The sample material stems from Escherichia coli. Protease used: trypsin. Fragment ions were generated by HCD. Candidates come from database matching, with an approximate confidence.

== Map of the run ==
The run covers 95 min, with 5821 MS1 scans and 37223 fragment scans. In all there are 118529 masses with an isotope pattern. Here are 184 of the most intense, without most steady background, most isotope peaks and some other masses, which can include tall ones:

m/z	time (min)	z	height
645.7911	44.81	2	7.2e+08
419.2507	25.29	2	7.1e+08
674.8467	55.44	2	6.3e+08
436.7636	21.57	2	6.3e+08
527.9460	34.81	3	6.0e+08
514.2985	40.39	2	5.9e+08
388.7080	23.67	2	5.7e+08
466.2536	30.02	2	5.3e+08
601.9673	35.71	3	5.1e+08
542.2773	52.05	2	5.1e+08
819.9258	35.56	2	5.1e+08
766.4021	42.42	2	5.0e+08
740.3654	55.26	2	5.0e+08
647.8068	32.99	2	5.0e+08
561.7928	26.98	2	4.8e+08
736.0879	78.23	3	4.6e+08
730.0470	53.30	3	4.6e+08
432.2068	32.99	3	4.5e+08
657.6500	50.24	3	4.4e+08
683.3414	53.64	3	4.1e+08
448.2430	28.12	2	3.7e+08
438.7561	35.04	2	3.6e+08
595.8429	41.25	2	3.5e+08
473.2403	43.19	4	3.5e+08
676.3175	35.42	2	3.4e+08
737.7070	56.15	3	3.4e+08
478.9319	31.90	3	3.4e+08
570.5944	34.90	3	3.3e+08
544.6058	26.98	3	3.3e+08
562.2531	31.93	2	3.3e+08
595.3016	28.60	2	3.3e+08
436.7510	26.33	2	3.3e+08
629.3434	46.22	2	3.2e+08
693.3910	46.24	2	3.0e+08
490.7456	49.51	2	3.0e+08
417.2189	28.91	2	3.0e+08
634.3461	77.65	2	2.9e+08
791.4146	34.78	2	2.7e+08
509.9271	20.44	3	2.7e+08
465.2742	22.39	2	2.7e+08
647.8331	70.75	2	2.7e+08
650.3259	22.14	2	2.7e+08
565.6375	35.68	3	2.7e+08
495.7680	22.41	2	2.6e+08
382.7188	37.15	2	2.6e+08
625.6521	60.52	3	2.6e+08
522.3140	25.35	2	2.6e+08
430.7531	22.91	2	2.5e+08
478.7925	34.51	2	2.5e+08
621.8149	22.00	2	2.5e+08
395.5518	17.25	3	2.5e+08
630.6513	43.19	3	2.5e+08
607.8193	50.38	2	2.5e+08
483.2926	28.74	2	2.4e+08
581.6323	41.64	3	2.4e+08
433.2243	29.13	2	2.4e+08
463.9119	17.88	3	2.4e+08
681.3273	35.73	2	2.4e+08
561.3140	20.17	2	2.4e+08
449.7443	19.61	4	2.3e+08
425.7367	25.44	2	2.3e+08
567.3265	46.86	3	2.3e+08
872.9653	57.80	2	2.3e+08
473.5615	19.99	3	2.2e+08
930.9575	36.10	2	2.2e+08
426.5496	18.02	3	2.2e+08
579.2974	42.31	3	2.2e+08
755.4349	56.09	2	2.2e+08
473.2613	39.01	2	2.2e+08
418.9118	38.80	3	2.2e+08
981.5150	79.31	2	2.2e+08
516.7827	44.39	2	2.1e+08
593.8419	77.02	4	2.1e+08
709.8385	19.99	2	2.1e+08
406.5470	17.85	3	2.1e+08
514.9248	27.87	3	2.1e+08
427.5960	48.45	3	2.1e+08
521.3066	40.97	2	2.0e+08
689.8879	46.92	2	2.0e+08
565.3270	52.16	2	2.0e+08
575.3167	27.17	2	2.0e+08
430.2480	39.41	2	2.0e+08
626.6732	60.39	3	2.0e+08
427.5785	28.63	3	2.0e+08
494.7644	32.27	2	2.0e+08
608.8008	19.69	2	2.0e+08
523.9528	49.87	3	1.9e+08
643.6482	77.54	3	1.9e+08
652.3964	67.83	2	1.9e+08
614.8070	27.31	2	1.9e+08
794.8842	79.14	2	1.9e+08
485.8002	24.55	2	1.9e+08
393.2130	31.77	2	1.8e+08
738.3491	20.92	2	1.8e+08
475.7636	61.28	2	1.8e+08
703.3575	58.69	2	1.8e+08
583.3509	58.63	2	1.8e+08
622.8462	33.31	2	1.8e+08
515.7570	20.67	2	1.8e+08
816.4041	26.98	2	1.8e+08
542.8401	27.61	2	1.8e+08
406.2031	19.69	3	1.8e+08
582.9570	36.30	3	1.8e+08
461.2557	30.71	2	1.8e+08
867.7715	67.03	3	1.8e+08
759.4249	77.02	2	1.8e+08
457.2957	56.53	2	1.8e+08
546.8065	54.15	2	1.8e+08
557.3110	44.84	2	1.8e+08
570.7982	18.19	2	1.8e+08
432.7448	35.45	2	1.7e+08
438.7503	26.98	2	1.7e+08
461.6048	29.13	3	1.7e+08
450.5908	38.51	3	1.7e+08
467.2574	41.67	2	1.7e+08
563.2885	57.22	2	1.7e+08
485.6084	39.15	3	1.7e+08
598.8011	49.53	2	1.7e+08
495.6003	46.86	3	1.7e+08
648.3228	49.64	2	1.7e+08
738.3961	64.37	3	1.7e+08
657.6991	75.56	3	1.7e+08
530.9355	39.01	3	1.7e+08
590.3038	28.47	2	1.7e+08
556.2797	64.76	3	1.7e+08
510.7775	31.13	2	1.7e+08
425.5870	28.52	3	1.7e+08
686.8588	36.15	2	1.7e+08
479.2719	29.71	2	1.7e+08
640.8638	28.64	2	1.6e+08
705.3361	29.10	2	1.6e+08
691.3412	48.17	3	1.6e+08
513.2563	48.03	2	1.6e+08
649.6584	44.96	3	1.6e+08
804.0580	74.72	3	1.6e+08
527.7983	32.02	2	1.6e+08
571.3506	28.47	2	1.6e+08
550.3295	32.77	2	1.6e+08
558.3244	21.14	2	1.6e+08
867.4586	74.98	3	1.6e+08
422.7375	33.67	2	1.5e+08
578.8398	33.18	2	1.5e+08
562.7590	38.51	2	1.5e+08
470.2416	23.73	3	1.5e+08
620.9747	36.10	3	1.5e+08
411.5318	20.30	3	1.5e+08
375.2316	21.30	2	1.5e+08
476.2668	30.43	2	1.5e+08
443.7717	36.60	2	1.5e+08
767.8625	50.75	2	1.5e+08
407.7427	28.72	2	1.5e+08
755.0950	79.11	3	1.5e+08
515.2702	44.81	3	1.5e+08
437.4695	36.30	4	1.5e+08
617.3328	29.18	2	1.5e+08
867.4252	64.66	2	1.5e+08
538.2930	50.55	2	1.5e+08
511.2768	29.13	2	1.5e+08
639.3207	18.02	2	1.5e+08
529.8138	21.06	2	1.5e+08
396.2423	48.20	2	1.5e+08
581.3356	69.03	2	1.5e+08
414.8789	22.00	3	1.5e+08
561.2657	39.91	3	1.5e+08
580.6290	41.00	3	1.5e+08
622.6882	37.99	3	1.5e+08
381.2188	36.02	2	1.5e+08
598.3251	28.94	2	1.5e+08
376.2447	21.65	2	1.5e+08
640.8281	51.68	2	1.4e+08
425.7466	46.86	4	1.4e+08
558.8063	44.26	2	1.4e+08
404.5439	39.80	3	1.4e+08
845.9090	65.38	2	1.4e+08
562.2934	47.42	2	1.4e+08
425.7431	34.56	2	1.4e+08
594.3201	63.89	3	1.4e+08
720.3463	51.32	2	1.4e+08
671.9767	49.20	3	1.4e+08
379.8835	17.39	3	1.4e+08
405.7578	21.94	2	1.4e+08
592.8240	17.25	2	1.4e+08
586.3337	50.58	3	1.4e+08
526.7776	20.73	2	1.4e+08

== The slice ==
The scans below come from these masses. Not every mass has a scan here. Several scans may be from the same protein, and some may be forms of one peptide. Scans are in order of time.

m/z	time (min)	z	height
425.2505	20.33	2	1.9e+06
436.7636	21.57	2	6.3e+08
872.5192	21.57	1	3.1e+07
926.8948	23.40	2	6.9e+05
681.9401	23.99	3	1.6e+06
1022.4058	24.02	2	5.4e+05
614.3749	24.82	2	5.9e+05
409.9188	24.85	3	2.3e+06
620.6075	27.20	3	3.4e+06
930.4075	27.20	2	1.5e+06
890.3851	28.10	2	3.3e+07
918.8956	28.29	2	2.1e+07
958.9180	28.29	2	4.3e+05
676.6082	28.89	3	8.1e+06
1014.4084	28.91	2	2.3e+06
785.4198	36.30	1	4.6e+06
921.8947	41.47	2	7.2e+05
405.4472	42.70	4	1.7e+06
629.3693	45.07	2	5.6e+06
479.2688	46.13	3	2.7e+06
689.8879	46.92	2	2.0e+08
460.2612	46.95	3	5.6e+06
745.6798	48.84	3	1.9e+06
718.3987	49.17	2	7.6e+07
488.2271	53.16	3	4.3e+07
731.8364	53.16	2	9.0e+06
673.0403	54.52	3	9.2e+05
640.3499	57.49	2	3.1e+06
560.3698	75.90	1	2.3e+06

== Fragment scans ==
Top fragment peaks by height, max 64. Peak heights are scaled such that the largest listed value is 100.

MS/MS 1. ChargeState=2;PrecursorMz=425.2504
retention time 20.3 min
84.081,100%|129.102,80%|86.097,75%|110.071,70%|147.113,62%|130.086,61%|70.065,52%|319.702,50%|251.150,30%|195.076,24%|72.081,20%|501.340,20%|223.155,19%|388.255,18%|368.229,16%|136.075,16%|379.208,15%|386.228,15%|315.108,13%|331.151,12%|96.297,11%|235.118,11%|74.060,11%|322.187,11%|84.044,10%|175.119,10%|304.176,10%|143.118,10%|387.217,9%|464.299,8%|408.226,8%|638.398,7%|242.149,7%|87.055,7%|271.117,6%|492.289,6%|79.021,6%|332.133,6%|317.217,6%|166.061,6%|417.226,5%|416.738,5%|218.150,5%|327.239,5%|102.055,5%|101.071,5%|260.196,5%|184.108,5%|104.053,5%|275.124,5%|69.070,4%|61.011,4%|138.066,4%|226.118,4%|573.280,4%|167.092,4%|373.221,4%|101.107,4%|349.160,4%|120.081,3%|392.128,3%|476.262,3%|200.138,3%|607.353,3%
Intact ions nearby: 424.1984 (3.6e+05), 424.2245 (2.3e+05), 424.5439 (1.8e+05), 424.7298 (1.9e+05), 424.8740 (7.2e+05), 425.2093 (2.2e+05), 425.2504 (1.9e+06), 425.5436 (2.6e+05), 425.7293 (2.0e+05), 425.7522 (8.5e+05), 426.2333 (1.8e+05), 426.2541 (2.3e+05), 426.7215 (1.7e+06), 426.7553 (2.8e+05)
Peak identities: [(147.113, "y1"), (260.196, "y2"), (317.217, "y3"), (388.255, "y4"), (501.340, "y5"), (638.398, "y6"), (319.702, "y6^2"), (368.229, "y7^2"), (349.160, "b3"), (129.102, "y1-H2O"), (130.086, "y1-NH3"), (195.076, "b2-NH3"), (331.151, "b3-H2O"), (332.133, "b3-NH3"), (573.280, "b6-NH3"), (87.055, "a1"), (184.108, "a2"), (416.738, "precursor-NH3^2"), (223.155, "internal HL-CO"), (235.118, "internal PH"), (242.149, "internal LAG"), (251.150, "internal HL"), (322.187, "internal HLA"), (379.208, "internal HLAG"), (476.262, "internal PHLAG"), (70.065, "imm P"), (84.081, "imm K-NH3"), (86.097, "imm L/I"), (101.107, "imm K"), (110.071, "imm H")]
Possible identities: {"NPHLAGIK": 0.99}
Protein: Aminodeoxychorismate lyase (pabC, P28305)

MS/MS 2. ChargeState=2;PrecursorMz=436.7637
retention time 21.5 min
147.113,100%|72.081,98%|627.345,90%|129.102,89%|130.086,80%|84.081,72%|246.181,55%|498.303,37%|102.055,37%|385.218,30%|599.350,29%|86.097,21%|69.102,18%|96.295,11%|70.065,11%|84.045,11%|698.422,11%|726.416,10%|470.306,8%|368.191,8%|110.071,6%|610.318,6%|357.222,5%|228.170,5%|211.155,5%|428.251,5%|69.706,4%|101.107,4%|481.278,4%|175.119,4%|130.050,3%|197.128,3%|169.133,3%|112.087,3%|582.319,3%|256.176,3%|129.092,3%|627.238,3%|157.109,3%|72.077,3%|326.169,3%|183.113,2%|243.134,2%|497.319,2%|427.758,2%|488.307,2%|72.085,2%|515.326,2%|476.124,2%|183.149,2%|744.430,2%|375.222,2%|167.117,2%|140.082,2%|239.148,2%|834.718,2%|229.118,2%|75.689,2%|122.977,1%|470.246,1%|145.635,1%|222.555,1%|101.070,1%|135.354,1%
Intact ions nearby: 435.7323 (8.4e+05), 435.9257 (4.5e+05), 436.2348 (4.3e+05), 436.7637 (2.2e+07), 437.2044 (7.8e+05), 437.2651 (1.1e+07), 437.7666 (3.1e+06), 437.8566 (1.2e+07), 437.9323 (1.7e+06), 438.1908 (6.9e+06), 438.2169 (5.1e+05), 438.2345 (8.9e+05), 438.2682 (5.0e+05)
Peak identities: [(147.113, "y1"), (246.181, "y2"), (375.222, "y3"), (488.307, "y4"), (256.176, "b2"), (385.218, "b3"), (498.303, "b4"), (627.345, "b5"), (726.416, "b6"), (129.102, "y1-H2O"), (130.086, "y1-NH3"), (228.170, "y2-H2O"), (239.148, "b2-NH3"), (368.191, "b3-NH3"), (481.278, "b4-NH3"), (610.318, "b5-NH3"), (357.222, "a3"), (470.306, "a4"), (599.350, "a5"), (698.422, "a6"), (427.758, "precursor-H2O^2"), (428.251, "precursor-NH3^2"), (229.118, "internal VE"), (243.134, "internal EI"), (72.081, "imm V"), (84.045, "imm E-H2O"), (84.081, "imm K-NH3"), (86.097, "imm L/I"), (101.107, "imm K"), (102.055, "imm E"), (112.087, "imm R-NH3")]
Possible identities: {"RVEIEVK": 0.99}
Protein: Outer membrane protein A (ompA, P0A911)

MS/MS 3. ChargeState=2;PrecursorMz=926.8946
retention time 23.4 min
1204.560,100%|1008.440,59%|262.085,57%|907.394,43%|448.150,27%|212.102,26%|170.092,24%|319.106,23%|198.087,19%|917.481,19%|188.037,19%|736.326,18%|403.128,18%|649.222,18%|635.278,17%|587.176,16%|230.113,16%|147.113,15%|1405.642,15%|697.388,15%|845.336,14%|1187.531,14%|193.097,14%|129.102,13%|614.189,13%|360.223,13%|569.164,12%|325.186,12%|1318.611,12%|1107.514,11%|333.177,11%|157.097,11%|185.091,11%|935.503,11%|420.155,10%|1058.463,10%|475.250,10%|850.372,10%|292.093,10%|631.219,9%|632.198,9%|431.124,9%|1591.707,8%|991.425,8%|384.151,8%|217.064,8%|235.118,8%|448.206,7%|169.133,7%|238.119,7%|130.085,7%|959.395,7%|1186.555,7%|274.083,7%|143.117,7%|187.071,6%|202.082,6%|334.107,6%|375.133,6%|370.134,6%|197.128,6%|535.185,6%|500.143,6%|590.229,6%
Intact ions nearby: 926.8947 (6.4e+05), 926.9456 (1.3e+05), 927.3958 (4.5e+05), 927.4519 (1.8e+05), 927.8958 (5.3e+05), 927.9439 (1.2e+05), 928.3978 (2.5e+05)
Peak identities: [(147.113, "y1"), (360.223, "y3"), (475.250, "y4"), (635.278, "y5"), (736.326, "y6"), (850.372, "y7"), (907.394, "y8"), (1008.440, "y9"), (1107.514, "y10"), (1204.560, "y11"), (1318.611, "y12"), (1405.642, "y13"), (1591.707, "y15"), (262.085, "b2"), (319.106, "b3"), (448.150, "b4"), (535.185, "b5"), (649.222, "b6"), (845.336, "b8"), (129.102, "y1-H2O"), (130.085, "y1-NH3"), (991.425, "y9-NH3"), (1186.555, "y11-H2O"), (1187.531, "y11-NH3"), (198.087, "b2-CH4SO"), (384.151, "b4-CH4SO"), (631.219, "b6-H2O"), (632.198, "b6-NH3"), (420.155, "a4"), (169.133, "internal PV-CO"), (187.071, "internal GE"), (197.128, "internal PV"), (202.082, "internal SN"), (212.102, "internal NP"), (334.107, "internal M[Oxidation]GE")]
Possible identities: {"[Carbamidomethyl]-GM[Oxidation]GESNPVTGNTC[Carbamidomethyl]DNVK": 0.85}
Protein: Outer membrane protein A (ompA, P0A911)

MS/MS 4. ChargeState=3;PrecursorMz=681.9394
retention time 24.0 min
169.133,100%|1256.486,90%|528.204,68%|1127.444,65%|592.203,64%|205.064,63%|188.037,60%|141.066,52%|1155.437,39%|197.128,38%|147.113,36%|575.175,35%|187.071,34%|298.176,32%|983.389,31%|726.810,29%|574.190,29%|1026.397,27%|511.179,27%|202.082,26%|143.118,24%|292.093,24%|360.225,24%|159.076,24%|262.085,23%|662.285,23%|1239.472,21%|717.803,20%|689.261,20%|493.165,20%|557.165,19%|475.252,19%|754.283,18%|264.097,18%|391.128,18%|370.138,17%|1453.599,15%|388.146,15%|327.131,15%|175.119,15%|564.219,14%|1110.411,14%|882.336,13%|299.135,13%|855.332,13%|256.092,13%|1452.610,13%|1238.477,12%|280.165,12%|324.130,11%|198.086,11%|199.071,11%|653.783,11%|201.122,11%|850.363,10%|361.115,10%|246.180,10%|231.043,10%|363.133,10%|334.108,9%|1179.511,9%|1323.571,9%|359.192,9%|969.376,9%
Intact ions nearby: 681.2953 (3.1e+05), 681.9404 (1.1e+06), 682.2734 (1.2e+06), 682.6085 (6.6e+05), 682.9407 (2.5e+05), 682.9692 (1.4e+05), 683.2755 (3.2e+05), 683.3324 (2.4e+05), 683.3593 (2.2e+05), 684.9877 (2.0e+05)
Compared with scan 3, this peptide measures about 191.02 Da heavier. Shared peaks include scan 3's y1, y3 and y4.
Peak identities: [(147.113, "y1"), (246.180, "y2"), (360.225, "y3"), (475.252, "y4"), (1155.437, "y8"), (1256.486, "y9"), (1452.610, "y11"), (726.810, "y11^2"), (205.064, "b2"), (262.085, "b3"), (391.128, "b4"), (592.203, "b6"), (689.261, "b7"), (1238.477, "y9-H2O"), (1239.472, "y9-NH3"), (717.803, "y11-H2O^2"), (141.066, "b2-CH4SO"), (198.086, "b3-CH4SO"), (327.131, "b4-CH4SO"), (528.204, "b6-CH4SO"), (574.190, "b6-H2O"), (575.175, "b6-NH3"), (363.133, "a4"), (280.165, "internal PVT-H2O"), (298.176, "internal PVT"), (299.135, "internal SNP"), (334.108, "internal M[Oxidation]GE"), (388.146, "internal GESN")]
Possible identities: {"GM[Oxidation]GESNPVTGNTC[Glutathione]DNVK": 0.85}
Protein: Outer membrane protein A (ompA, P0A911)

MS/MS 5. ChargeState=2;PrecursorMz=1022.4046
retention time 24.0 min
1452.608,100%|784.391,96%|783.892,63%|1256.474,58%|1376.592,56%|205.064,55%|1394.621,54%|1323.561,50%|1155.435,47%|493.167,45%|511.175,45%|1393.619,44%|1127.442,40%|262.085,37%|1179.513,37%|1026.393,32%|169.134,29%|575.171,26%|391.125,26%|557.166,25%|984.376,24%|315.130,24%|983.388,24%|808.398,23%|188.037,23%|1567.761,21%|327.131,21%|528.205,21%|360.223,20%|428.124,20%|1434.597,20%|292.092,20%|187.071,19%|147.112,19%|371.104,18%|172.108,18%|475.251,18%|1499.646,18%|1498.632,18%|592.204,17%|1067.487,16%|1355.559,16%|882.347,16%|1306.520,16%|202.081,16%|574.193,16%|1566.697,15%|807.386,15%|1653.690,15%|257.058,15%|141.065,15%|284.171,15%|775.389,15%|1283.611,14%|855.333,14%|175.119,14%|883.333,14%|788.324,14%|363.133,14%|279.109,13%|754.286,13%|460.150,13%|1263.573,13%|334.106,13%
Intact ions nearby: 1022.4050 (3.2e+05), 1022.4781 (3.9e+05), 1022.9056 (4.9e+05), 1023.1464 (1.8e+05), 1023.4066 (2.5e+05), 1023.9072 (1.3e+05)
The same neutral mass as scan 4, at another charge and at about the same time. Shared peaks include that scan's b4, b6, y1, y3, y4, y8, y9 and y11.
Peak identities: [(147.112, "y1"), (360.223, "y3"), (475.251, "y4"), (883.333, "y5"), (984.376, "y6"), (1155.435, "y8"), (1256.474, "y9"), (1355.559, "y10"), (1452.608, "y11"), (1653.690, "y13"), (205.064, "b2"), (262.085, "b3"), (391.125, "b4"), (592.204, "b6"), (788.324, "b8"), (1434.597, "y11-H2O"), (141.065, "b2-CH4SO"), (327.131, "b4-CH4SO"), (460.150, "b5-H2O"), (528.205, "b6-CH4SO"), (574.193, "b6-H2O"), (575.171, "b6-NH3"), (363.133, "a4"), (334.106, "internal M[Oxidation]GE")]
Possible identities: {"GM[Oxidation]GESNPVTGNTC[Glutathione]DNVK": 0.90}
Protein: Outer membrane protein A (ompA, P0A911)

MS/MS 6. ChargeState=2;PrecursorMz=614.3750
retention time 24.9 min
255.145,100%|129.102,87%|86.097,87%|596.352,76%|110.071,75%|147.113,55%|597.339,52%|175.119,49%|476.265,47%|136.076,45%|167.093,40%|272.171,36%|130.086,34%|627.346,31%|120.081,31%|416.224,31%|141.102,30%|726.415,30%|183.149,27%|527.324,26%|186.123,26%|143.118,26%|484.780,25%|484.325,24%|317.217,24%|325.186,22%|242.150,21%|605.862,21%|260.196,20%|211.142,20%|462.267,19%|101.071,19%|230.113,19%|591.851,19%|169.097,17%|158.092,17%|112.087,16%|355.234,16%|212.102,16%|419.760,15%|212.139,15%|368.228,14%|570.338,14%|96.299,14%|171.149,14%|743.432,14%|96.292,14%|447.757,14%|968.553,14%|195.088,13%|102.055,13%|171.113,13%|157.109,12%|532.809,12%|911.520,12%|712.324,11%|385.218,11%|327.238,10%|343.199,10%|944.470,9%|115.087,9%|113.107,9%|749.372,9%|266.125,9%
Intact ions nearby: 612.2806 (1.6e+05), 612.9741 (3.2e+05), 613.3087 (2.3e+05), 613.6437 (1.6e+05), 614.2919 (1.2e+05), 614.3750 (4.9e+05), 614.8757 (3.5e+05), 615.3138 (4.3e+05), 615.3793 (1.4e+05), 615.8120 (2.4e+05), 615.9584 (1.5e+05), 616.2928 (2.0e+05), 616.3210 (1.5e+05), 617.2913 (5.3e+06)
Against scan 2, the neutral mass is about 355.22 Da heavier. The peaks in common include scan 2's b3, b5, b6 and y1.
Peak identities: [(147.113, "y1"), (260.196, "y2"), (317.217, "y3"), (385.218, "b3"), (627.346, "b5"), (726.415, "b6"), (968.553, "b8"), (484.780, "b8^2"), (129.102, "y1-H2O"), (130.086, "y1-NH3"), (484.325, "y4-H2O"), (527.324, "y9-H2O^2"), (447.757, "b7-NH3^2"), (476.265, "b8-NH3^2"), (532.809, "b9-NH3^2"), (605.862, "precursor-NH3^2"), (86.097, "imm L/I"), (102.055, "imm E"), (112.087, "imm R-NH3")]
Possible identities: {"RVEIEVK[Carbamidomethyl]GIK": 0.90}
Protein: Outer membrane protein A (ompA, P0A911)

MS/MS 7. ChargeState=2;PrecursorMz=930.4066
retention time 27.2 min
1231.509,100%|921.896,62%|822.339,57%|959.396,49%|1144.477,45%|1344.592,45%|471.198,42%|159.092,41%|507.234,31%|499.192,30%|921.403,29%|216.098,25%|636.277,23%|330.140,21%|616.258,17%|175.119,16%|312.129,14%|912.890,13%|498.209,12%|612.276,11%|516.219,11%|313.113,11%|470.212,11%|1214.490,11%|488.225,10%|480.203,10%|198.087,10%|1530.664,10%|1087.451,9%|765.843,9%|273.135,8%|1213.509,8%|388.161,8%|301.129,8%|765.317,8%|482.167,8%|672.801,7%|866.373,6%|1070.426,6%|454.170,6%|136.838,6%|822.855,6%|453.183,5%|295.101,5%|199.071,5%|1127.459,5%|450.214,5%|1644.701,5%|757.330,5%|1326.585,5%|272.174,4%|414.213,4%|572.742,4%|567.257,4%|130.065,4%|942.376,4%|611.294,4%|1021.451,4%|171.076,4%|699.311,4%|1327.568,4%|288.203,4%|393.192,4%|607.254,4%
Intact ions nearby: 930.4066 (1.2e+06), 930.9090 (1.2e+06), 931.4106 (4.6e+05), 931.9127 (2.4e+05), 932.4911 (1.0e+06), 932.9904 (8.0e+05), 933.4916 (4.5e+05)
Peak identities: [(175.119, "y1"), (393.192, "y3"), (450.214, "y4"), (507.234, "y5"), (636.277, "y6"), (765.317, "y7"), (822.339, "y8"), (959.396, "y9"), (480.203, "y9^2"), (1087.451, "y10"), (1144.477, "y11"), (572.742, "y11^2"), (1231.509, "y12"), (616.258, "y12^2"), (1344.592, "y13"), (672.801, "y13^2"), (1530.664, "y14"), (765.843, "y14^2"), (1644.701, "y15"), (822.855, "y15^2"), (866.373, "y16^2"), (216.098, "b2"), (330.140, "b3"), (516.219, "b4"), (942.376, "y9-NH3"), (471.198, "y9-H2O^2"), (1070.426, "y10-NH3"), (1127.459, "y11-NH3"), (1213.509, "y12-H2O"), (1214.490, "y12-NH3"), (607.254, "y12-H2O^2"), (1326.585, "y13-H2O"), (1327.568, "y13-NH3"), (757.330, "y14-NH3^2"), (198.087, "b2-H2O"), (199.071, "b2-NH3"), (312.129, "b3-H2O"), (313.113, "b3-NH3"), (498.209, "b4-H2O"), (499.192, "b4-NH3"), (611.294, "b5-H2O"), (612.276, "b5-NH3"), (699.311, "b6-NH3"), (1021.451, "b9-NH3"), (488.225, "a4"), (921.403, "precursor-H2O^2"), (921.896, "precursor-NH3^2"), (273.135, "internal NW-CO"), (301.129, "internal NW"), (388.161, "internal SNW"), (414.213, "internal NWL"), (159.092, "imm W")]
Possible identities: {"QSNWLSGQHGEEGGSMR": 0.99}
Protein: Uncharacterized protein YjeI (yjeI, P0AF70)

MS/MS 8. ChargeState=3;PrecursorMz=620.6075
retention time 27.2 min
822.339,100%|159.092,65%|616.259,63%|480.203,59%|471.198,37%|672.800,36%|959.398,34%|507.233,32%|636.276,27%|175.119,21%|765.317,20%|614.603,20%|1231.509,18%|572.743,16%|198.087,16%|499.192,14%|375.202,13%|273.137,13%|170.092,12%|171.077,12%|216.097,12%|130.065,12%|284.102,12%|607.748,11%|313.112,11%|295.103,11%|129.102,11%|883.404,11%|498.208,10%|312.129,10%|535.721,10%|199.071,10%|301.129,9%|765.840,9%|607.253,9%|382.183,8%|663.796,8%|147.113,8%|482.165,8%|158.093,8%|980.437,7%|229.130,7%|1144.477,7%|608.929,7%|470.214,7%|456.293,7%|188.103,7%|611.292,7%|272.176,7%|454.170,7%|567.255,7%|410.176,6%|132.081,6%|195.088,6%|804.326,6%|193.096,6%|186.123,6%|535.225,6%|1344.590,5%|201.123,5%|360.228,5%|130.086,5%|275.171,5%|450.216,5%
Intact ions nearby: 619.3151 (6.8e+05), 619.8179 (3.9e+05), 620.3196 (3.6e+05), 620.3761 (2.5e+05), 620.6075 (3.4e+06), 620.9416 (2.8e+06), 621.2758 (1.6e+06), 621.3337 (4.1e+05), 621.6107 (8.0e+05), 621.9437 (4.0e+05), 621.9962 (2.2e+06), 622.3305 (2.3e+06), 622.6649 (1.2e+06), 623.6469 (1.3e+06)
The same neutral mass as scan 7, at another charge and at about the same time. Recurring here: that scan's y9^2, y11, y11^2, y12, y12^2, y13, y13^2 and y14^2.
Peak identities: [(175.119, "y1"), (450.216, "y4"), (507.233, "y5"), (636.276, "y6"), (765.317, "y7"), (822.339, "y8"), (959.398, "y9"), (480.203, "y9^2"), (1144.477, "y11"), (572.743, "y11^2"), (1231.509, "y12"), (616.259, "y12^2"), (1344.590, "y13"), (672.800, "y13^2"), (765.840, "y14^2"), (216.097, "b2"), (158.093, "y1-NH3"), (804.326, "y8-H2O"), (471.198, "y9-H2O^2"), (535.225, "y10-H2O^2"), (535.721, "y10-NH3^2"), (607.253, "y12-H2O^2"), (607.748, "y12-NH3^2"), (663.796, "y13-H2O^2"), (198.087, "b2-H2O"), (199.071, "b2-NH3"), (312.129, "b3-H2O"), (313.112, "b3-NH3"), (498.208, "b4-H2O"), (499.192, "b4-NH3"), (611.292, "b5-H2O"), (883.404, "b8-H2O"), (188.103, "a2"), (614.603, "precursor-H2O^3"), (195.088, "internal HG"), (201.123, "internal LS"), (301.129, "internal NW"), (410.176, "internal SGQH"), (159.092, "imm W")]
Possible identities: {"QSNWLSGQHGEEGGSMR": 0.99}
Protein: Uncharacterized protein YjeI (yjeI, P0AF70)

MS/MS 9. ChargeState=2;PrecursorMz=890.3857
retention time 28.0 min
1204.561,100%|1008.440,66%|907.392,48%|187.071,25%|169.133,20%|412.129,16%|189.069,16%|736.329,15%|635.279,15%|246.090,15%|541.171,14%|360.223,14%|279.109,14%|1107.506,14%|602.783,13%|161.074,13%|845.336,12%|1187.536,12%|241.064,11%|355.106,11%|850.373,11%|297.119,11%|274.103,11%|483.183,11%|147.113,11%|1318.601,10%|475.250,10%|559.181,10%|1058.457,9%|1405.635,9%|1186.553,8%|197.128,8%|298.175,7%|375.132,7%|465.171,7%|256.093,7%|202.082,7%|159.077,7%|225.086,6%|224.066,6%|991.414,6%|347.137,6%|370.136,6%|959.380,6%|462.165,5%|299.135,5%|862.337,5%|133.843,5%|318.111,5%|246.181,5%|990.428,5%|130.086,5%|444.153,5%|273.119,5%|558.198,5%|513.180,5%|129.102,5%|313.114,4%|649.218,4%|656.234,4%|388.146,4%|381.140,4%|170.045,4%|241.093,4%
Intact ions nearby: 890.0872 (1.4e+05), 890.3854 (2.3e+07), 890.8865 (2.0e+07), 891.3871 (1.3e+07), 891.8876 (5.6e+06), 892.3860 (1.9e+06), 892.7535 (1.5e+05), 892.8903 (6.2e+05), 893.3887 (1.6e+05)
Against scan 3, the neutral mass is about 73.02 Da lighter. The peaks in common include scan 3's y6, y7, y8, y9, y10, y11, y12 and y13. Moved by the same mass: that scan's b2 to 189.069, b3 to 246.090, b4 to 375.132, b5 to 462.165.
Peak identities: [(147.113, "y1"), (246.181, "y2"), (360.223, "y3"), (475.250, "y4"), (635.279, "y5"), (736.329, "y6"), (850.373, "y7"), (907.392, "y8"), (1008.440, "y9"), (1107.506, "y10"), (1204.561, "y11"), (602.783, "y11^2"), (1318.601, "y12"), (1405.635, "y13"), (189.069, "b2"), (246.090, "b3"), (375.132, "b4"), (462.165, "b5"), (129.102, "y1-H2O"), (130.086, "y1-NH3"), (990.428, "y9-H2O"), (991.414, "y9-NH3"), (1186.553, "y11-H2O"), (1187.536, "y11-NH3"), (444.153, "b5-H2O"), (558.198, "b6-H2O"), (559.181, "b6-NH3"), (656.234, "b7-NH3"), (161.074, "a2"), (347.137, "a4"), (159.077, "internal TG"), (169.133, "internal PV-CO"), (187.071, "internal GE"), (197.128, "internal PV"), (202.082, "internal SN"), (256.093, "internal GES-H2O"), (273.119, "internal TGN"), (274.103, "internal GES"), (298.175, "internal PVT"), (299.135, "internal SNP"), (318.111, "internal MGE"), (388.146, "internal GESN")]
Possible identities: {"GMGESNPVTGNTC[Carbamidomethyl]DNVK": 0.99}
Protein: Outer membrane protein A (ompA, P0A911)

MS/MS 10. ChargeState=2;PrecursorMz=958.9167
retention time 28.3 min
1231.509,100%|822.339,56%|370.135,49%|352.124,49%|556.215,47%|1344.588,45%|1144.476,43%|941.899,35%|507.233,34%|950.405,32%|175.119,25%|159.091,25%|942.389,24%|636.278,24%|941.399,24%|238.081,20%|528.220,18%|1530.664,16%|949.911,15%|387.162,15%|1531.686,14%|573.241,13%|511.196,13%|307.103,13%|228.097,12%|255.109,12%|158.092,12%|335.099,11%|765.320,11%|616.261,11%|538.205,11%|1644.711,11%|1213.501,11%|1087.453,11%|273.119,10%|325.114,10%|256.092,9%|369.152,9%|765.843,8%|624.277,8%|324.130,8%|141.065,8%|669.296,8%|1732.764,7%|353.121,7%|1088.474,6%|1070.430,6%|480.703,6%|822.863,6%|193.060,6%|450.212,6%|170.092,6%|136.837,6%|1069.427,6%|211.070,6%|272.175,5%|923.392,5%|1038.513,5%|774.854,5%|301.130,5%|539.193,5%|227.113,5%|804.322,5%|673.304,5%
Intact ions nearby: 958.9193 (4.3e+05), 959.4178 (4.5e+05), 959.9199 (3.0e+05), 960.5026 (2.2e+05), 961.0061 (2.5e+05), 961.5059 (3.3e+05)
Against scan 8, this peptide measures about 57.02 Da heavier. Shared peaks include that scan's y6, y7, y8, y11, y12, y12^2, y13 and y14^2. Shifted by that mass: scan 8's b2 to 273.119.
Peak identities: [(175.119, "y1"), (450.212, "y4"), (507.233, "y5"), (636.278, "y6"), (765.320, "y7"), (822.339, "y8"), (1087.453, "y10"), (1144.476, "y11"), (1231.509, "y12"), (616.261, "y12^2"), (1344.588, "y13"), (1530.664, "y14"), (765.843, "y14^2"), (1644.711, "y15"), (822.863, "y15^2"), (273.119, "b2"), (387.162, "b3"), (573.241, "b4"), (804.322, "y8-H2O"), (1070.430, "y10-NH3"), (1213.501, "y12-H2O"), (255.109, "b2-H2O"), (256.092, "b2-NH3"), (369.152, "b3-H2O"), (370.135, "b3-NH3"), (556.215, "b4-NH3"), (669.296, "b5-NH3"), (941.399, "b8-NH3"), (158.092, "a1"), (949.911, "precursor-H2O^2"), (950.405, "precursor-NH3^2"), (301.130, "internal NW"), (324.130, "internal HGE"), (159.091, "imm W")]
Possible identities: {"[Carbamidomethyl]-QSNWLSGQHGEEGGSMR": 0.60}
Protein: Uncharacterized protein YjeI (yjeI, P0AF70), if the peptide is right

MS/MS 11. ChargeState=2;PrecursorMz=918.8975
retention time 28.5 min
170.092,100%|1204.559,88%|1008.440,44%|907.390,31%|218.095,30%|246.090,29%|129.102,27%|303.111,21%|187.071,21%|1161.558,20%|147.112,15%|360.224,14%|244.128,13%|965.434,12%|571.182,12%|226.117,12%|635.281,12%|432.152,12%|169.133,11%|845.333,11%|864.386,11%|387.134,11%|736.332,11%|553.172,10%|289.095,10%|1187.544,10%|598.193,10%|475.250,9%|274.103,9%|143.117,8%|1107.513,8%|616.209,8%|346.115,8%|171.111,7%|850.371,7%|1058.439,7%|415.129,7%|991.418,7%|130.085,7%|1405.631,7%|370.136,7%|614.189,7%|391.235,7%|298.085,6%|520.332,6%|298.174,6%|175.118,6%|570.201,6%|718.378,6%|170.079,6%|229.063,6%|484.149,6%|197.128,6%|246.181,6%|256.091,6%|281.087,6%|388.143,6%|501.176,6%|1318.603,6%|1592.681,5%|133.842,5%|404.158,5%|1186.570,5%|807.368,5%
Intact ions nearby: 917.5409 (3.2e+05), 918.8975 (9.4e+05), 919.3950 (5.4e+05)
Against scan 9, this peptide measures about 57.02 Da heavier. The peaks in common include that scan's y6, y7, y8, y9, y10, y11, y12 and y13. Moved by the same mass: scan 9's b2 to 246.090, b3 to 303.111, b4 to 432.152.
Peak identities: [(147.112, "y1"), (246.181, "y2"), (360.224, "y3"), (475.250, "y4"), (635.281, "y5"), (736.332, "y6"), (850.371, "y7"), (907.390, "y8"), (1008.440, "y9"), (1107.513, "y10"), (1204.559, "y11"), (1318.603, "y12"), (1405.631, "y13"), (246.090, "b2"), (303.111, "b3"), (432.152, "b4"), (129.102, "y1-H2O"), (130.085, "y1-NH3"), (991.418, "y9-NH3"), (1187.544, "y11-NH3"), (501.176, "b5-H2O"), (218.095, "a2"), (404.158, "a4"), (169.133, "internal PV-CO"), (187.071, "internal GE"), (197.128, "internal PV"), (256.091, "internal GES-H2O"), (274.103, "internal GES"), (298.174, "internal PVT"), (388.143, "internal GESN")]
Possible identities: {"[Carbamidomethyl]-GMGESNPVTGNTC[Carbamidomethyl]DNVK": 0.50, "GM[Carbamidomethyl]GESNPVTGNTC[Carbamidomethyl]DNVK": 0.20}
Same sequence; the site is what is uncertain.
Protein: Outer membrane protein A (ompA, P0A911), if the peptide is right

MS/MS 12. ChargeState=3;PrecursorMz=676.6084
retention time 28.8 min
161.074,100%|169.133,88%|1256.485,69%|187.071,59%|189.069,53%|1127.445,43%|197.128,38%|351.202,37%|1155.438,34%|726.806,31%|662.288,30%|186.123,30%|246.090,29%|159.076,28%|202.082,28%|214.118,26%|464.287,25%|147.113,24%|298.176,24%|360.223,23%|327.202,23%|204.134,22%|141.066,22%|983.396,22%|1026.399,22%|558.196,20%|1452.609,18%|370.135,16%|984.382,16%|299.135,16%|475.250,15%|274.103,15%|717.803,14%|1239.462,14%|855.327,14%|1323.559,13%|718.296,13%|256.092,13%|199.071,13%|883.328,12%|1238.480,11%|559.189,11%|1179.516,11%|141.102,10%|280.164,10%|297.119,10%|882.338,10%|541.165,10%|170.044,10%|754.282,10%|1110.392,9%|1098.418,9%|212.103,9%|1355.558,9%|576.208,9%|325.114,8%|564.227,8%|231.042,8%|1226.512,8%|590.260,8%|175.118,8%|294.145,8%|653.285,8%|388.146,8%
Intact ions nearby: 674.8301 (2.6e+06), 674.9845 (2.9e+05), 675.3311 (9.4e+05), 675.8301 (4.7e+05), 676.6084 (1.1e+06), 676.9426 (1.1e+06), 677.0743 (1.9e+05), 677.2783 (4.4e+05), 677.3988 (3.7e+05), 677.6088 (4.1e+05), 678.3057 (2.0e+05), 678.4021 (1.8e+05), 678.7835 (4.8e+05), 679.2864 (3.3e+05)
Against scan 5, this peptide measures about 15.99 Da lighter. The peaks in common include scan 5's y3, y4, y5, y6, y8, y9, y10 and y11. Moved by the same mass: that scan's b2 to 189.069, b3 to 246.090, b6 to 576.208.
Peak identities: [(147.113, "y1"), (360.223, "y3"), (475.250, "y4"), (883.328, "y5"), (984.382, "y6"), (1098.418, "y7"), (1155.438, "y8"), (1256.485, "y9"), (1355.558, "y10"), (1452.609, "y11"), (726.806, "y11^2"), (189.069, "b2"), (246.090, "b3"), (576.208, "b6"), (1238.480, "y9-H2O"), (1239.462, "y9-NH3"), (717.803, "y11-H2O^2"), (718.296, "y11-NH3^2"), (558.196, "b6-H2O"), (161.074, "a2"), (256.092, "internal GES-H2O"), (274.103, "internal GES"), (280.164, "internal PVT-H2O"), (298.176, "internal PVT"), (299.135, "internal SNP"), (388.146, "internal GESN")]
Possible identities: {"GMGESNPVTGNTC[Glutathione]DNVK": 0.90}
Protein: Outer membrane protein A (ompA, P0A911)

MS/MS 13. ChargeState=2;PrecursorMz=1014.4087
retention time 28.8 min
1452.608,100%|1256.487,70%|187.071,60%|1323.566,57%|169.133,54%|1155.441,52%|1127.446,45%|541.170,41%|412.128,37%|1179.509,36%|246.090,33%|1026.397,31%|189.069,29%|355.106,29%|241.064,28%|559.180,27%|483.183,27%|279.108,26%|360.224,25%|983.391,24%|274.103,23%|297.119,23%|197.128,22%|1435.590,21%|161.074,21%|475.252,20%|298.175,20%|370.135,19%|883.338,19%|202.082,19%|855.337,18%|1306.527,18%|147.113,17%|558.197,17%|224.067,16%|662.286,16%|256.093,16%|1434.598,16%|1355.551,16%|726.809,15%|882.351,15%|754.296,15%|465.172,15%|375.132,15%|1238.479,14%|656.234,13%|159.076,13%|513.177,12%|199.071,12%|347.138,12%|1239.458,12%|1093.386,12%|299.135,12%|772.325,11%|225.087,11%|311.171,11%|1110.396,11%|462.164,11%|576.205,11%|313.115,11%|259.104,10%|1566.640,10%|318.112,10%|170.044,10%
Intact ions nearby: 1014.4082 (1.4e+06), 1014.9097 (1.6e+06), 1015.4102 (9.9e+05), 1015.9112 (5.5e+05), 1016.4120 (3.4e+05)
Same neutral mass as scan 12, at another charge and at about the same time. Shared peaks include that scan's y1, y3, y4, y8, y9, y10, y11 and y11^2.
Peak identities: [(147.113, "y1"), (360.224, "y3"), (475.252, "y4"), (1155.441, "y8"), (1256.487, "y9"), (1355.551, "y10"), (1452.608, "y11"), (726.809, "y11^2"), (1566.640, "y12"), (189.069, "b2"), (246.090, "b3"), (375.132, "b4"), (462.164, "b5"), (576.205, "b6"), (772.325, "b8"), (1238.479, "y9-H2O"), (1239.458, "y9-NH3"), (1434.598, "y11-H2O"), (1435.590, "y11-NH3"), (558.197, "b6-H2O"), (559.180, "b6-NH3"), (656.234, "b7-NH3"), (161.074, "a2"), (347.138, "a4"), (256.093, "internal GES-H2O"), (274.103, "internal GES"), (298.175, "internal PVT"), (299.135, "internal SNP"), (311.171, "internal NPV"), (318.112, "internal MGE")]
Possible identities: {"GMGESNPVTGNTC[Glutathione]DNVK": 0.90}
Protein: Outer membrane protein A (ompA, P0A911)

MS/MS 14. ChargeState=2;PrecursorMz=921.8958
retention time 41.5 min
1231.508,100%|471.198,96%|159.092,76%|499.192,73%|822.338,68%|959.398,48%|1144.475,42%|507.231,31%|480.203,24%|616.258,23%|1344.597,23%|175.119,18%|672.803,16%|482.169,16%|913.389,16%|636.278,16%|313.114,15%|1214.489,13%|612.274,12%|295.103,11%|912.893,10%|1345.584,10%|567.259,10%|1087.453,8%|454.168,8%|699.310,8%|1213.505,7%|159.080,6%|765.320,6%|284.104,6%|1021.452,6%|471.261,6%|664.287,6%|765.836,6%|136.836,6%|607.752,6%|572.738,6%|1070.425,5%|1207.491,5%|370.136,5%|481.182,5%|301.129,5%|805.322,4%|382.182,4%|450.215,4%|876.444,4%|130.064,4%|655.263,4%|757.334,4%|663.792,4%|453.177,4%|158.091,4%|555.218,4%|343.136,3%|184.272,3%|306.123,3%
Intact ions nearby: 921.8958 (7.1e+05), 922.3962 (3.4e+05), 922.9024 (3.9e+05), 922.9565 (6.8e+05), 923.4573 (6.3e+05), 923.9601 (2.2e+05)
Compared with scan 7, this peptide measures about 17.02 Da lighter. The peaks in common include scan 7's y10, y11, y11^2, y12, y12^2, y13, y13^2 and y14^2. Moved by the same mass: that scan's b3 to 313.114, b4 to 499.192.
Peak identities: [(175.119, "y1"), (450.215, "y4"), (507.231, "y5"), (636.278, "y6"), (765.320, "y7"), (822.338, "y8"), (959.398, "y9"), (480.203, "y9^2"), (1087.453, "y10"), (1144.475, "y11"), (572.738, "y11^2"), (1231.508, "y12"), (616.258, "y12^2"), (1344.597, "y13"), (672.803, "y13^2"), (765.836, "y14^2"), (313.114, "b3"), (499.192, "b4"), (612.274, "b5"), (699.310, "b6"), (1021.452, "b9"), (1207.491, "b11"), (158.091, "y1-NH3"), (805.322, "y8-NH3"), (471.198, "y9-H2O^2"), (1070.425, "y10-NH3"), (1213.505, "y12-H2O"), (1214.489, "y12-NH3"), (607.752, "y12-NH3^2"), (663.792, "y13-H2O^2"), (664.287, "y13-NH3^2"), (757.334, "y14-NH3^2"), (295.103, "b3-H2O"), (481.182, "b4-H2O"), (482.169, "b4-NH3"), (912.893, "precursor-H2O^2"), (913.389, "precursor-NH3^2"), (301.129, "internal NW"), (159.092, "imm W")]
Possible identities: {"[Gln->pyro-Glu]-QSNWLSGQHGEEGGSMR": 0.99}
Protein: Uncharacterized protein YjeI (yjeI, P0AF70)

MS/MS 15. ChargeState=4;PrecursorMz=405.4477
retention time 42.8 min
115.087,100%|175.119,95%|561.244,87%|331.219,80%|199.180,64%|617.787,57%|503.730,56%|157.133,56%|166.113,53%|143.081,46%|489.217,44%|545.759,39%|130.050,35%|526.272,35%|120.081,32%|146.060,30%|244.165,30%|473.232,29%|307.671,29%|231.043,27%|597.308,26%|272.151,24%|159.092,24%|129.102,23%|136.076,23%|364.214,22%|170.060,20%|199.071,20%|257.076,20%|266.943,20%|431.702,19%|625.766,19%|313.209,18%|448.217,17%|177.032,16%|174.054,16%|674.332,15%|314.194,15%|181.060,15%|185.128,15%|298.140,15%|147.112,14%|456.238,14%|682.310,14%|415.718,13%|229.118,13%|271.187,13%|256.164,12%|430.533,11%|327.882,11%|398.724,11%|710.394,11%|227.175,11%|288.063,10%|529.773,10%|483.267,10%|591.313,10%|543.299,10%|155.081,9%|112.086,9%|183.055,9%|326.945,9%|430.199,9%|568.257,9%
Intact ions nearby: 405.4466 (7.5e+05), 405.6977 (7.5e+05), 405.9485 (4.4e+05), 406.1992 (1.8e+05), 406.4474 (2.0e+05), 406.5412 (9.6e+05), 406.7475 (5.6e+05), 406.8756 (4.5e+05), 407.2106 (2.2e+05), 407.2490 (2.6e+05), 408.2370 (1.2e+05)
Peak identities: [(175.119, "y1"), (331.219, "y2"), (166.113, "y2^2"), (543.299, "y4"), (272.151, "y4^2"), (307.671, "y5^2"), (364.214, "y6^2"), (568.257, "y7^2"), (625.766, "y8^2"), (682.310, "y9^2"), (143.081, "b2"), (256.164, "b3"), (313.209, "y2-H2O"), (314.194, "y2-NH3"), (526.272, "y4-NH3"), (597.308, "y5-NH3"), (710.394, "y6-NH3"), (115.087, "a2"), (112.086, "imm R-NH3")]
Possible identities: {"AALIDC[Glutathione]LAPDRR": 0.80}
Protein: Outer membrane protein A (ompA, P0A911), if the peptide is right

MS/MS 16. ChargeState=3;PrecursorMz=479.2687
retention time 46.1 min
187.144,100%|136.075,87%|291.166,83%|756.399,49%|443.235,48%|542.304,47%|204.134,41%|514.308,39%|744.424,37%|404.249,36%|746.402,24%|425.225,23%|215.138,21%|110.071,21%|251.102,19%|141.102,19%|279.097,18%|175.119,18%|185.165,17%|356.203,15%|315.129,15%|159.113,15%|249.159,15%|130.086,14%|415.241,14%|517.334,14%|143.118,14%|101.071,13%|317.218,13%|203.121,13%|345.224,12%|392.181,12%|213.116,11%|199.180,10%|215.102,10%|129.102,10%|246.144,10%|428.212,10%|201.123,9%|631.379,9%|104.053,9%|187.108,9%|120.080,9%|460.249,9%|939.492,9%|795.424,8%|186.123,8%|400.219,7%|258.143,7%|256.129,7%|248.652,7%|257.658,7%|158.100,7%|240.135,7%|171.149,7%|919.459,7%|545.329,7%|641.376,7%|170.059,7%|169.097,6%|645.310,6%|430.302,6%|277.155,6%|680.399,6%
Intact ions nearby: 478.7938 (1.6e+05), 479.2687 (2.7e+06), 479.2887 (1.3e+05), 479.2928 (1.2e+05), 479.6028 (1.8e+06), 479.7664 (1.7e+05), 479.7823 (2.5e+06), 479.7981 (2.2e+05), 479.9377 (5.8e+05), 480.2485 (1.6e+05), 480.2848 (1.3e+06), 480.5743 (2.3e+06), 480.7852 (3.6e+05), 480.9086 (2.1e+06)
Peak identities: nothing assigned
Possible identities: unknown

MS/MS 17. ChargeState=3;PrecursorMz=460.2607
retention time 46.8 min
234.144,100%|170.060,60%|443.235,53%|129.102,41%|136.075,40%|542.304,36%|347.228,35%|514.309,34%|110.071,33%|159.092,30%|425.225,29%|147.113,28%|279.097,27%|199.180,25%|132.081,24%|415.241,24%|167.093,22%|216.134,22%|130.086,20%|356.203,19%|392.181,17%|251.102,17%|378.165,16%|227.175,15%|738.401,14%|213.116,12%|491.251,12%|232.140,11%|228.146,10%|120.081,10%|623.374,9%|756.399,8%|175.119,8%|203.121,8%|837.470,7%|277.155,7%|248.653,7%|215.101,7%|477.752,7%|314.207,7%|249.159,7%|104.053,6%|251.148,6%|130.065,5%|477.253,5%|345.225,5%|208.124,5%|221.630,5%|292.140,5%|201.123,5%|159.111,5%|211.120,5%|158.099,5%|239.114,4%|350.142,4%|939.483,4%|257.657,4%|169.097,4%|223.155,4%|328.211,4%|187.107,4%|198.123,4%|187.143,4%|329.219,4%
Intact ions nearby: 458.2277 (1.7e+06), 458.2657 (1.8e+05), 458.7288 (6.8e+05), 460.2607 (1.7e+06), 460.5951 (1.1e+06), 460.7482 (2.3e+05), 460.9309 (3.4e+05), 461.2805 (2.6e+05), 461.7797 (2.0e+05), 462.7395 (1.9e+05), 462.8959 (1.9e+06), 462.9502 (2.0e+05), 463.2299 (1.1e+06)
Peak identities: [(147.113, "y1"), (234.144, "y2"), (347.228, "y3"), (623.374, "y5"), (738.401, "y6"), (837.470, "y7"), (228.146, "b2"), (356.203, "b3"), (443.235, "b4"), (542.304, "b5"), (756.399, "b7"), (129.102, "y1-H2O"), (130.086, "y1-NH3"), (216.134, "y2-H2O"), (329.219, "y3-H2O"), (211.120, "b2-NH3"), (425.225, "b4-H2O"), (213.116, "b4-H2O^2"), (328.211, "a3"), (415.241, "a4"), (514.309, "a5"), (159.111, "internal SV-CO"), (169.097, "internal SV-H2O"), (187.107, "internal SV"), (199.180, "internal LI-CO"), (201.123, "internal IS"), (215.101, "internal VD"), (227.175, "internal LI"), (249.159, "internal YL-CO"), (251.102, "internal DY-CO"), (277.155, "internal YL"), (279.097, "internal DY"), (314.207, "internal LIS"), (378.165, "internal VDY"), (392.181, "internal DYL"), (491.251, "internal VDYL"), (136.075, "imm Y")]
Possible identities: {"RAQSVVDYLISK": 0.99}
Protein: Outer membrane protein A (ompA, P0A911)

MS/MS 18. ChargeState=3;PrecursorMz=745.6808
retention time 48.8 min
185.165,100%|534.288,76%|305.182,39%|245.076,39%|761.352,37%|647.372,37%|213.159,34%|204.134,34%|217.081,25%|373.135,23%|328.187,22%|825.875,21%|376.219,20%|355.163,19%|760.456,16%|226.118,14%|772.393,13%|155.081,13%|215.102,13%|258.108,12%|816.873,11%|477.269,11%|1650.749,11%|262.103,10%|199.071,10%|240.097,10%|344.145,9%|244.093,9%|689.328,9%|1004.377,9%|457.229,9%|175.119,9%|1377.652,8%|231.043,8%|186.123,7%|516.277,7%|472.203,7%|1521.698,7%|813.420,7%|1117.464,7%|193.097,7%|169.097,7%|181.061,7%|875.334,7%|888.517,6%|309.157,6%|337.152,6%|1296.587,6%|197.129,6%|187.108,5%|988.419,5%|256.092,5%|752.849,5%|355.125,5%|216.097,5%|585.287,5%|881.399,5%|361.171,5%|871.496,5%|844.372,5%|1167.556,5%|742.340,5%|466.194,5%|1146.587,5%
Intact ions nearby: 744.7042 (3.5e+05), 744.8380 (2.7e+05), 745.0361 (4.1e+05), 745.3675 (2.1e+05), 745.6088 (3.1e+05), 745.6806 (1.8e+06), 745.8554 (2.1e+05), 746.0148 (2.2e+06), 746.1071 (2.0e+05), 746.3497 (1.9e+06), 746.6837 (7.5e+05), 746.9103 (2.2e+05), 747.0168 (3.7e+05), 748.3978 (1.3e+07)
Peak identities: [(204.134, "y2"), (305.182, "y3"), (376.219, "y4"), (477.269, "y5"), (534.288, "y6"), (647.372, "y7"), (760.456, "y8"), (888.517, "y9"), (1296.587, "y10"), (1650.749, "y14"), (825.875, "y14^2"), (213.159, "b2"), (328.187, "b3"), (457.229, "b4"), (585.287, "b5"), (186.123, "y2-H2O"), (187.108, "y2-NH3"), (516.277, "y6-H2O"), (871.496, "y9-NH3"), (816.873, "y14-H2O^2"), (881.399, "y15-NH3^2"), (185.165, "a2"), (155.081, "internal PG"), (215.102, "internal VD"), (217.081, "internal DE-CO"), (226.118, "internal QP"), (240.097, "internal EQ-H2O"), (245.076, "internal DE"), (258.108, "internal EQ"), (337.152, "internal EQP-H2O"), (344.145, "internal VDE"), (355.125, "internal DEQ-H2O"), (355.163, "internal EQP"), (373.135, "internal DEQ"), (472.203, "internal VDEQ")]
Possible identities: {"IVDEQPGAEC[Glutathione]QLIGTATGK": 0.90}
Protein: Uncharacterized protein YjeI (yjeI, P0AF70)

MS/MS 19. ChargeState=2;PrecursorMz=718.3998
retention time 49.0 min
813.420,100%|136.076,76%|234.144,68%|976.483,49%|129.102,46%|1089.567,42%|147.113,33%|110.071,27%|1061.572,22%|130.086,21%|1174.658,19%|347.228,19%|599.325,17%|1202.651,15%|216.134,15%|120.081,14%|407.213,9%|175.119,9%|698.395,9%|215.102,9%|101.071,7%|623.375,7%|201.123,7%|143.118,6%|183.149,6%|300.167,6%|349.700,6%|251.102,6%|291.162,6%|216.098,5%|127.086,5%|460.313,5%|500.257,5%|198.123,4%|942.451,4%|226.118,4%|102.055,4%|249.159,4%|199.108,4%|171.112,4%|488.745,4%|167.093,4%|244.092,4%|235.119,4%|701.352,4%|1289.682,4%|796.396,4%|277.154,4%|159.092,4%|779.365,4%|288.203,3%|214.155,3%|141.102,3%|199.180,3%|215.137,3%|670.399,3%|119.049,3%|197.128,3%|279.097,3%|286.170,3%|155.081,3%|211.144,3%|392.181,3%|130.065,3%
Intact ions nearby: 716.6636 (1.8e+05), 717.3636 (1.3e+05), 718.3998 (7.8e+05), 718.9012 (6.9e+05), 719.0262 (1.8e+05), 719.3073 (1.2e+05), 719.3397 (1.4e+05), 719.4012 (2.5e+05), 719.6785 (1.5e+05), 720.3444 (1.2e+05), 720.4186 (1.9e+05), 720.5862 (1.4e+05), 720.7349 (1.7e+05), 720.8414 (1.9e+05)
Peak identities: [(147.113, "y1"), (234.144, "y2"), (347.228, "y3"), (460.313, "y4"), (623.375, "y5"), (500.257, "b4"), (599.325, "b5"), (698.395, "b6"), (349.700, "b6^2"), (813.420, "b7"), (407.213, "b7^2"), (976.483, "b8"), (488.745, "b8^2"), (1089.567, "b9"), (1202.651, "b10"), (1289.682, "b11"), (129.102, "y1-H2O"), (130.086, "y1-NH3"), (216.134, "y2-H2O"), (796.396, "b7-NH3"), (670.399, "a6"), (1061.572, "a9"), (1174.658, "a10"), (201.123, "internal IS"), (215.102, "internal VD"), (216.098, "internal QS"), (249.159, "internal YL-CO"), (251.102, "internal DY-CO"), (277.154, "internal YL"), (279.097, "internal DY"), (392.181, "internal DYL"), (101.071, "imm Q"), (136.076, "imm Y")]
Possible identities: {"[Carbamidomethyl]-RAQSVVDYLISK": 0.40}
Protein: Outer membrane protein A (ompA, P0A911), if the peptide is right

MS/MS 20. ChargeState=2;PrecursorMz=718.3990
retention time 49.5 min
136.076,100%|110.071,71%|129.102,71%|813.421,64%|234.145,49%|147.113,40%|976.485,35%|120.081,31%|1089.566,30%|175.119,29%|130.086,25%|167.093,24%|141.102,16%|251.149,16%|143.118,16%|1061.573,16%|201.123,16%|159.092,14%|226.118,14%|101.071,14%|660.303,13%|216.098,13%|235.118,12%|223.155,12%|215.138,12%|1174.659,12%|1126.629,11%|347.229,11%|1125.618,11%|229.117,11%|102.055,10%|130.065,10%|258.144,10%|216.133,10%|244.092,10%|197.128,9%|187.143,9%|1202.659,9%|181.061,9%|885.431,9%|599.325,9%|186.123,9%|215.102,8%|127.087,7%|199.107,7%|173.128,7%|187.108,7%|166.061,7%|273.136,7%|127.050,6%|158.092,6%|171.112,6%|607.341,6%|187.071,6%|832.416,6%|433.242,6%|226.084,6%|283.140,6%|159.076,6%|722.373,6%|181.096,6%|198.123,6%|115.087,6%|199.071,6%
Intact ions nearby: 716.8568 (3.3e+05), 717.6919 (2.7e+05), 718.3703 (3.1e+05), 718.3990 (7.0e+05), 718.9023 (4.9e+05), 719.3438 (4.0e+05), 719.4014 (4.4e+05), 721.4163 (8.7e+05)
Peak identities: [(147.113, "y1"), (234.145, "y2"), (347.229, "y3"), (599.325, "b5"), (813.421, "b7"), (976.485, "b8"), (1089.566, "b9"), (1202.659, "b10"), (129.102, "y1-H2O"), (130.086, "y1-NH3"), (216.133, "y2-H2O"), (1061.573, "a9"), (1174.659, "a10"), (101.071, "imm Q"), (136.076, "imm Y")]
Possible identities: {"[Carbamidomethyl]-RAQSVVDYLISK": 0.45}
Protein: Outer membrane protein A (ompA, P0A911), if the peptide is right

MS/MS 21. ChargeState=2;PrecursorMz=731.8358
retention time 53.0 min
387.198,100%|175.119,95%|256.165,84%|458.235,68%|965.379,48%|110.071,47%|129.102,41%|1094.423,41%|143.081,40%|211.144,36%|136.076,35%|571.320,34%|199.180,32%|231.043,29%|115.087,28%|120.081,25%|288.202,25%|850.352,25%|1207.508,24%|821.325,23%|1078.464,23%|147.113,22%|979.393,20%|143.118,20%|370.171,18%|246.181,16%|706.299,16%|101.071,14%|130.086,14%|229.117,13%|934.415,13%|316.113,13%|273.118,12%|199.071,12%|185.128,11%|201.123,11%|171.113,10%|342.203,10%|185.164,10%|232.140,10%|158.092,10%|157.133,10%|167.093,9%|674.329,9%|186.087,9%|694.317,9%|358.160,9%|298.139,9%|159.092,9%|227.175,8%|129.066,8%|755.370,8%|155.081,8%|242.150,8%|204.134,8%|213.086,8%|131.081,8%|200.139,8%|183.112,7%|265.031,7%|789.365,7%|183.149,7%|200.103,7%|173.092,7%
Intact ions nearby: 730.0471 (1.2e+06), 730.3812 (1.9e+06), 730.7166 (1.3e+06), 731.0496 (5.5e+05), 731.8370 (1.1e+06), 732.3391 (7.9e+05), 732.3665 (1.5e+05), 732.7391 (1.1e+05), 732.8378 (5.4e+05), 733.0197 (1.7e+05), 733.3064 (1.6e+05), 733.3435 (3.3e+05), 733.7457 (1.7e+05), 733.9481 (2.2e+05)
Peak identities: [(175.119, "y1"), (387.198, "y3"), (458.235, "y4"), (571.320, "y5"), (979.393, "y6"), (1094.423, "y7"), (1207.508, "y8"), (143.081, "b2"), (256.165, "b3"), (158.092, "y1-NH3"), (273.118, "y2-NH3"), (370.171, "y3-NH3"), (115.087, "a2"), (157.133, "internal AL-CO"), (185.128, "internal AL"), (199.180, "internal LI-CO"), (201.123, "internal ID-CO"), (213.086, "internal PD"), (227.175, "internal LI"), (229.117, "internal ID"), (342.203, "internal LID")]
Possible identities: {"AALIDC[Glutathione]LAPDR": 0.90}
Protein: Outer membrane protein A (ompA, P0A911)

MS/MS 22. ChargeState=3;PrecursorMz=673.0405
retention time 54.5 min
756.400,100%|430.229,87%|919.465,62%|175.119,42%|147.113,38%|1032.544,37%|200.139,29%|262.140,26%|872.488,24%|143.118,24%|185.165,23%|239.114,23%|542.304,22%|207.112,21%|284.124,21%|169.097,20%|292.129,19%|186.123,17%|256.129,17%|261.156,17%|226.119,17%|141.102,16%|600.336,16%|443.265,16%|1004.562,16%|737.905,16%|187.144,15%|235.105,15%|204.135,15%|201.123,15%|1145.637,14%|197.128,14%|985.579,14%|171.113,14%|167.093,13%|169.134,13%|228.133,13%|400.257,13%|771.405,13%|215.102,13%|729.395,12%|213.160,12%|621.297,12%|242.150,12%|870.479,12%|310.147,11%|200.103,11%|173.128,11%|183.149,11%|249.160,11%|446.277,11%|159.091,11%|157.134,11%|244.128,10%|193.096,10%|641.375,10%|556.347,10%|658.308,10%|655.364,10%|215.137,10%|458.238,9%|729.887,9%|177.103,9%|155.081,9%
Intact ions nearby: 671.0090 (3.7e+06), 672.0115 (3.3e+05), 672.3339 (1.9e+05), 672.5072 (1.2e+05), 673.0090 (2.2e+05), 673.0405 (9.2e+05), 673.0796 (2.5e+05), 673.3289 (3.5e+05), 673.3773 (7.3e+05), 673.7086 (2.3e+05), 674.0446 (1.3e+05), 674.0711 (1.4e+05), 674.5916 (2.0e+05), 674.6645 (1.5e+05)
Against scan 17, this peptide measures about 638.34 Da heavier. Recurring here: scan 17's b5, b7 and y1. Shifted by that mass: that scan's y2 to 872.488 (y8 here).
Peak identities: [(147.113, "y1"), (262.140, "y2"), (167.093, "y3^2"), (430.229, "y4"), (600.336, "y6"), (872.488, "y8"), (542.304, "b5"), (641.375, "b6"), (756.400, "b7"), (919.465, "b8"), (1032.544, "b9"), (1145.637, "b10"), (737.905, "b13^2"), (244.128, "y2-H2O"), (729.395, "b13-NH3^2"), (141.102, "internal PA-CO"), (143.118, "internal GI-CO"), (169.097, "internal PA"), (171.113, "internal GI"), (173.128, "internal IS-CO"), (200.103, "internal AQ"), (201.123, "internal IS"), (215.102, "internal VD"), (284.124, "internal PAD"), (443.265, "internal ISK[Carbamidomethyl]G")]
Possible identities: {"RAQSVVDYLISK[Carbamidomethyl]GIPADK": 0.75}
Protein: Outer membrane protein A (ompA, P0A911), if the peptide is right

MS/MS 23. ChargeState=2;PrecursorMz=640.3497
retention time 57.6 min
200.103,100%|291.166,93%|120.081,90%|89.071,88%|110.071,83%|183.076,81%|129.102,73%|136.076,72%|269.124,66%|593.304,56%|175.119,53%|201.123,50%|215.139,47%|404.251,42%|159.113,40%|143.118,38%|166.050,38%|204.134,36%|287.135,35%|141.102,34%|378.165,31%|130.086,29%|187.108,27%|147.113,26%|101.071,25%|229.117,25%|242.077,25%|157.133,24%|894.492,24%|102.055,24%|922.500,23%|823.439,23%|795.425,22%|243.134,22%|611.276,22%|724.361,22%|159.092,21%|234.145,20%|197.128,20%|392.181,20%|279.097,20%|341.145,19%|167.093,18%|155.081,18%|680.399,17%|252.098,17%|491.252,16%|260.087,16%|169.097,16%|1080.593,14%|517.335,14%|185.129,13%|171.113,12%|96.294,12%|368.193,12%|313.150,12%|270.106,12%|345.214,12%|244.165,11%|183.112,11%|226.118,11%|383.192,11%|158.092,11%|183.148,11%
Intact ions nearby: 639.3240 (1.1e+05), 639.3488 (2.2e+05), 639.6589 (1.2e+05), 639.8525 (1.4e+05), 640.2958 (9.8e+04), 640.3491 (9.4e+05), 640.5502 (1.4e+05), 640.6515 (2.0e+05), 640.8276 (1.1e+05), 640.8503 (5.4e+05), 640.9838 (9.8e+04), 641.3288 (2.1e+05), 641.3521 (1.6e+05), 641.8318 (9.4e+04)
Peak identities: nothing assigned
Possible identities: no peptide assigned

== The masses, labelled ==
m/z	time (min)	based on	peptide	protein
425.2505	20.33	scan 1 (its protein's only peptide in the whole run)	NPHLAGIK	pabC (rests on one peptide)
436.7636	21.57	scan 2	RVEIEVK	ompA
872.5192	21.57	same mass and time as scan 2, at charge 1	RVEIEVK	ompA
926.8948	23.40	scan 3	[Carbamidomethyl]-GM[Oxidation]GESNPVTGNTC[Carbamidomethyl]DNVK	ompA
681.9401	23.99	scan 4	GM[Oxidation]GESNPVTGNTC[Glutathione]DNVK	ompA
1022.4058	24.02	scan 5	GM[Oxidation]GESNPVTGNTC[Glutathione]DNVK	ompA
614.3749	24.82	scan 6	RVEIEVK[Carbamidomethyl]GIK	ompA
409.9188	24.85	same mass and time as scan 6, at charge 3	RVEIEVK[Carbamidomethyl]GIK	ompA
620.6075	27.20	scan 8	QSNWLSGQHGEEGGSMR	yjeI
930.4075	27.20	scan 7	QSNWLSGQHGEEGGSMR	yjeI
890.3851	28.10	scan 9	GMGESNPVTGNTC[Carbamidomethyl]DNVK	ompA
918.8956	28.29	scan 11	[Carbamidomethyl]-GMGESNPVTGNTC[Carbamidomethyl]DNVK (uncertain)	ompA, if the peptide is right
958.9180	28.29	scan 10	[Carbamidomethyl]-QSNWLSGQHGEEGGSMR (uncertain)	yjeI, if the peptide is right
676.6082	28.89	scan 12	GMGESNPVTGNTC[Glutathione]DNVK	ompA
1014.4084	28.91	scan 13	GMGESNPVTGNTC[Glutathione]DNVK	ompA
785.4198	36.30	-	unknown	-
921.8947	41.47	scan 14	[Gln->pyro-Glu]-QSNWLSGQHGEEGGSMR	yjeI
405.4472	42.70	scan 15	AALIDC[Glutathione]LAPDRR (uncertain)	ompA, if the peptide is right
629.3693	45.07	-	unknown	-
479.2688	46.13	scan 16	unknown	-
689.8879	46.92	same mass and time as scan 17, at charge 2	RAQSVVDYLISK	ompA
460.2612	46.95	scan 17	RAQSVVDYLISK	ompA
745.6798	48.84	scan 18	IVDEQPGAEC[Glutathione]QLIGTATGK	yjeI
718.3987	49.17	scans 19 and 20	[Carbamidomethyl]-RAQSVVDYLISK (only a guess)	ompA, if the peptide is right
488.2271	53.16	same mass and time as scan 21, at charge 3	AALIDC[Glutathione]LAPDR	ompA
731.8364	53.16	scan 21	AALIDC[Glutathione]LAPDR	ompA
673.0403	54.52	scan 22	RAQSVVDYLISK[Carbamidomethyl]GIPADK (uncertain)	ompA, if the peptide is right
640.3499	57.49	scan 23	unknown	-
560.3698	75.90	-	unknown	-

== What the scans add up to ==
- Scans 2, 3, 4, 5, 6, 9, 12, 13, 17 and 21: 5 peptides of Outer membrane protein A (ompA, P0A911). These scans cover residues 277-288, 299-315 and 318-338 of its 346 residues. Scans 11, 15, 19, 20 and 22 may belong here too.
- Scans 7, 8, 14 and 18: 2 peptides of Uncharacterized protein YjeI (yjeI, P0AF70). These scans cover residues 34-69 of its 117 residues. Scan 10 may belong here too.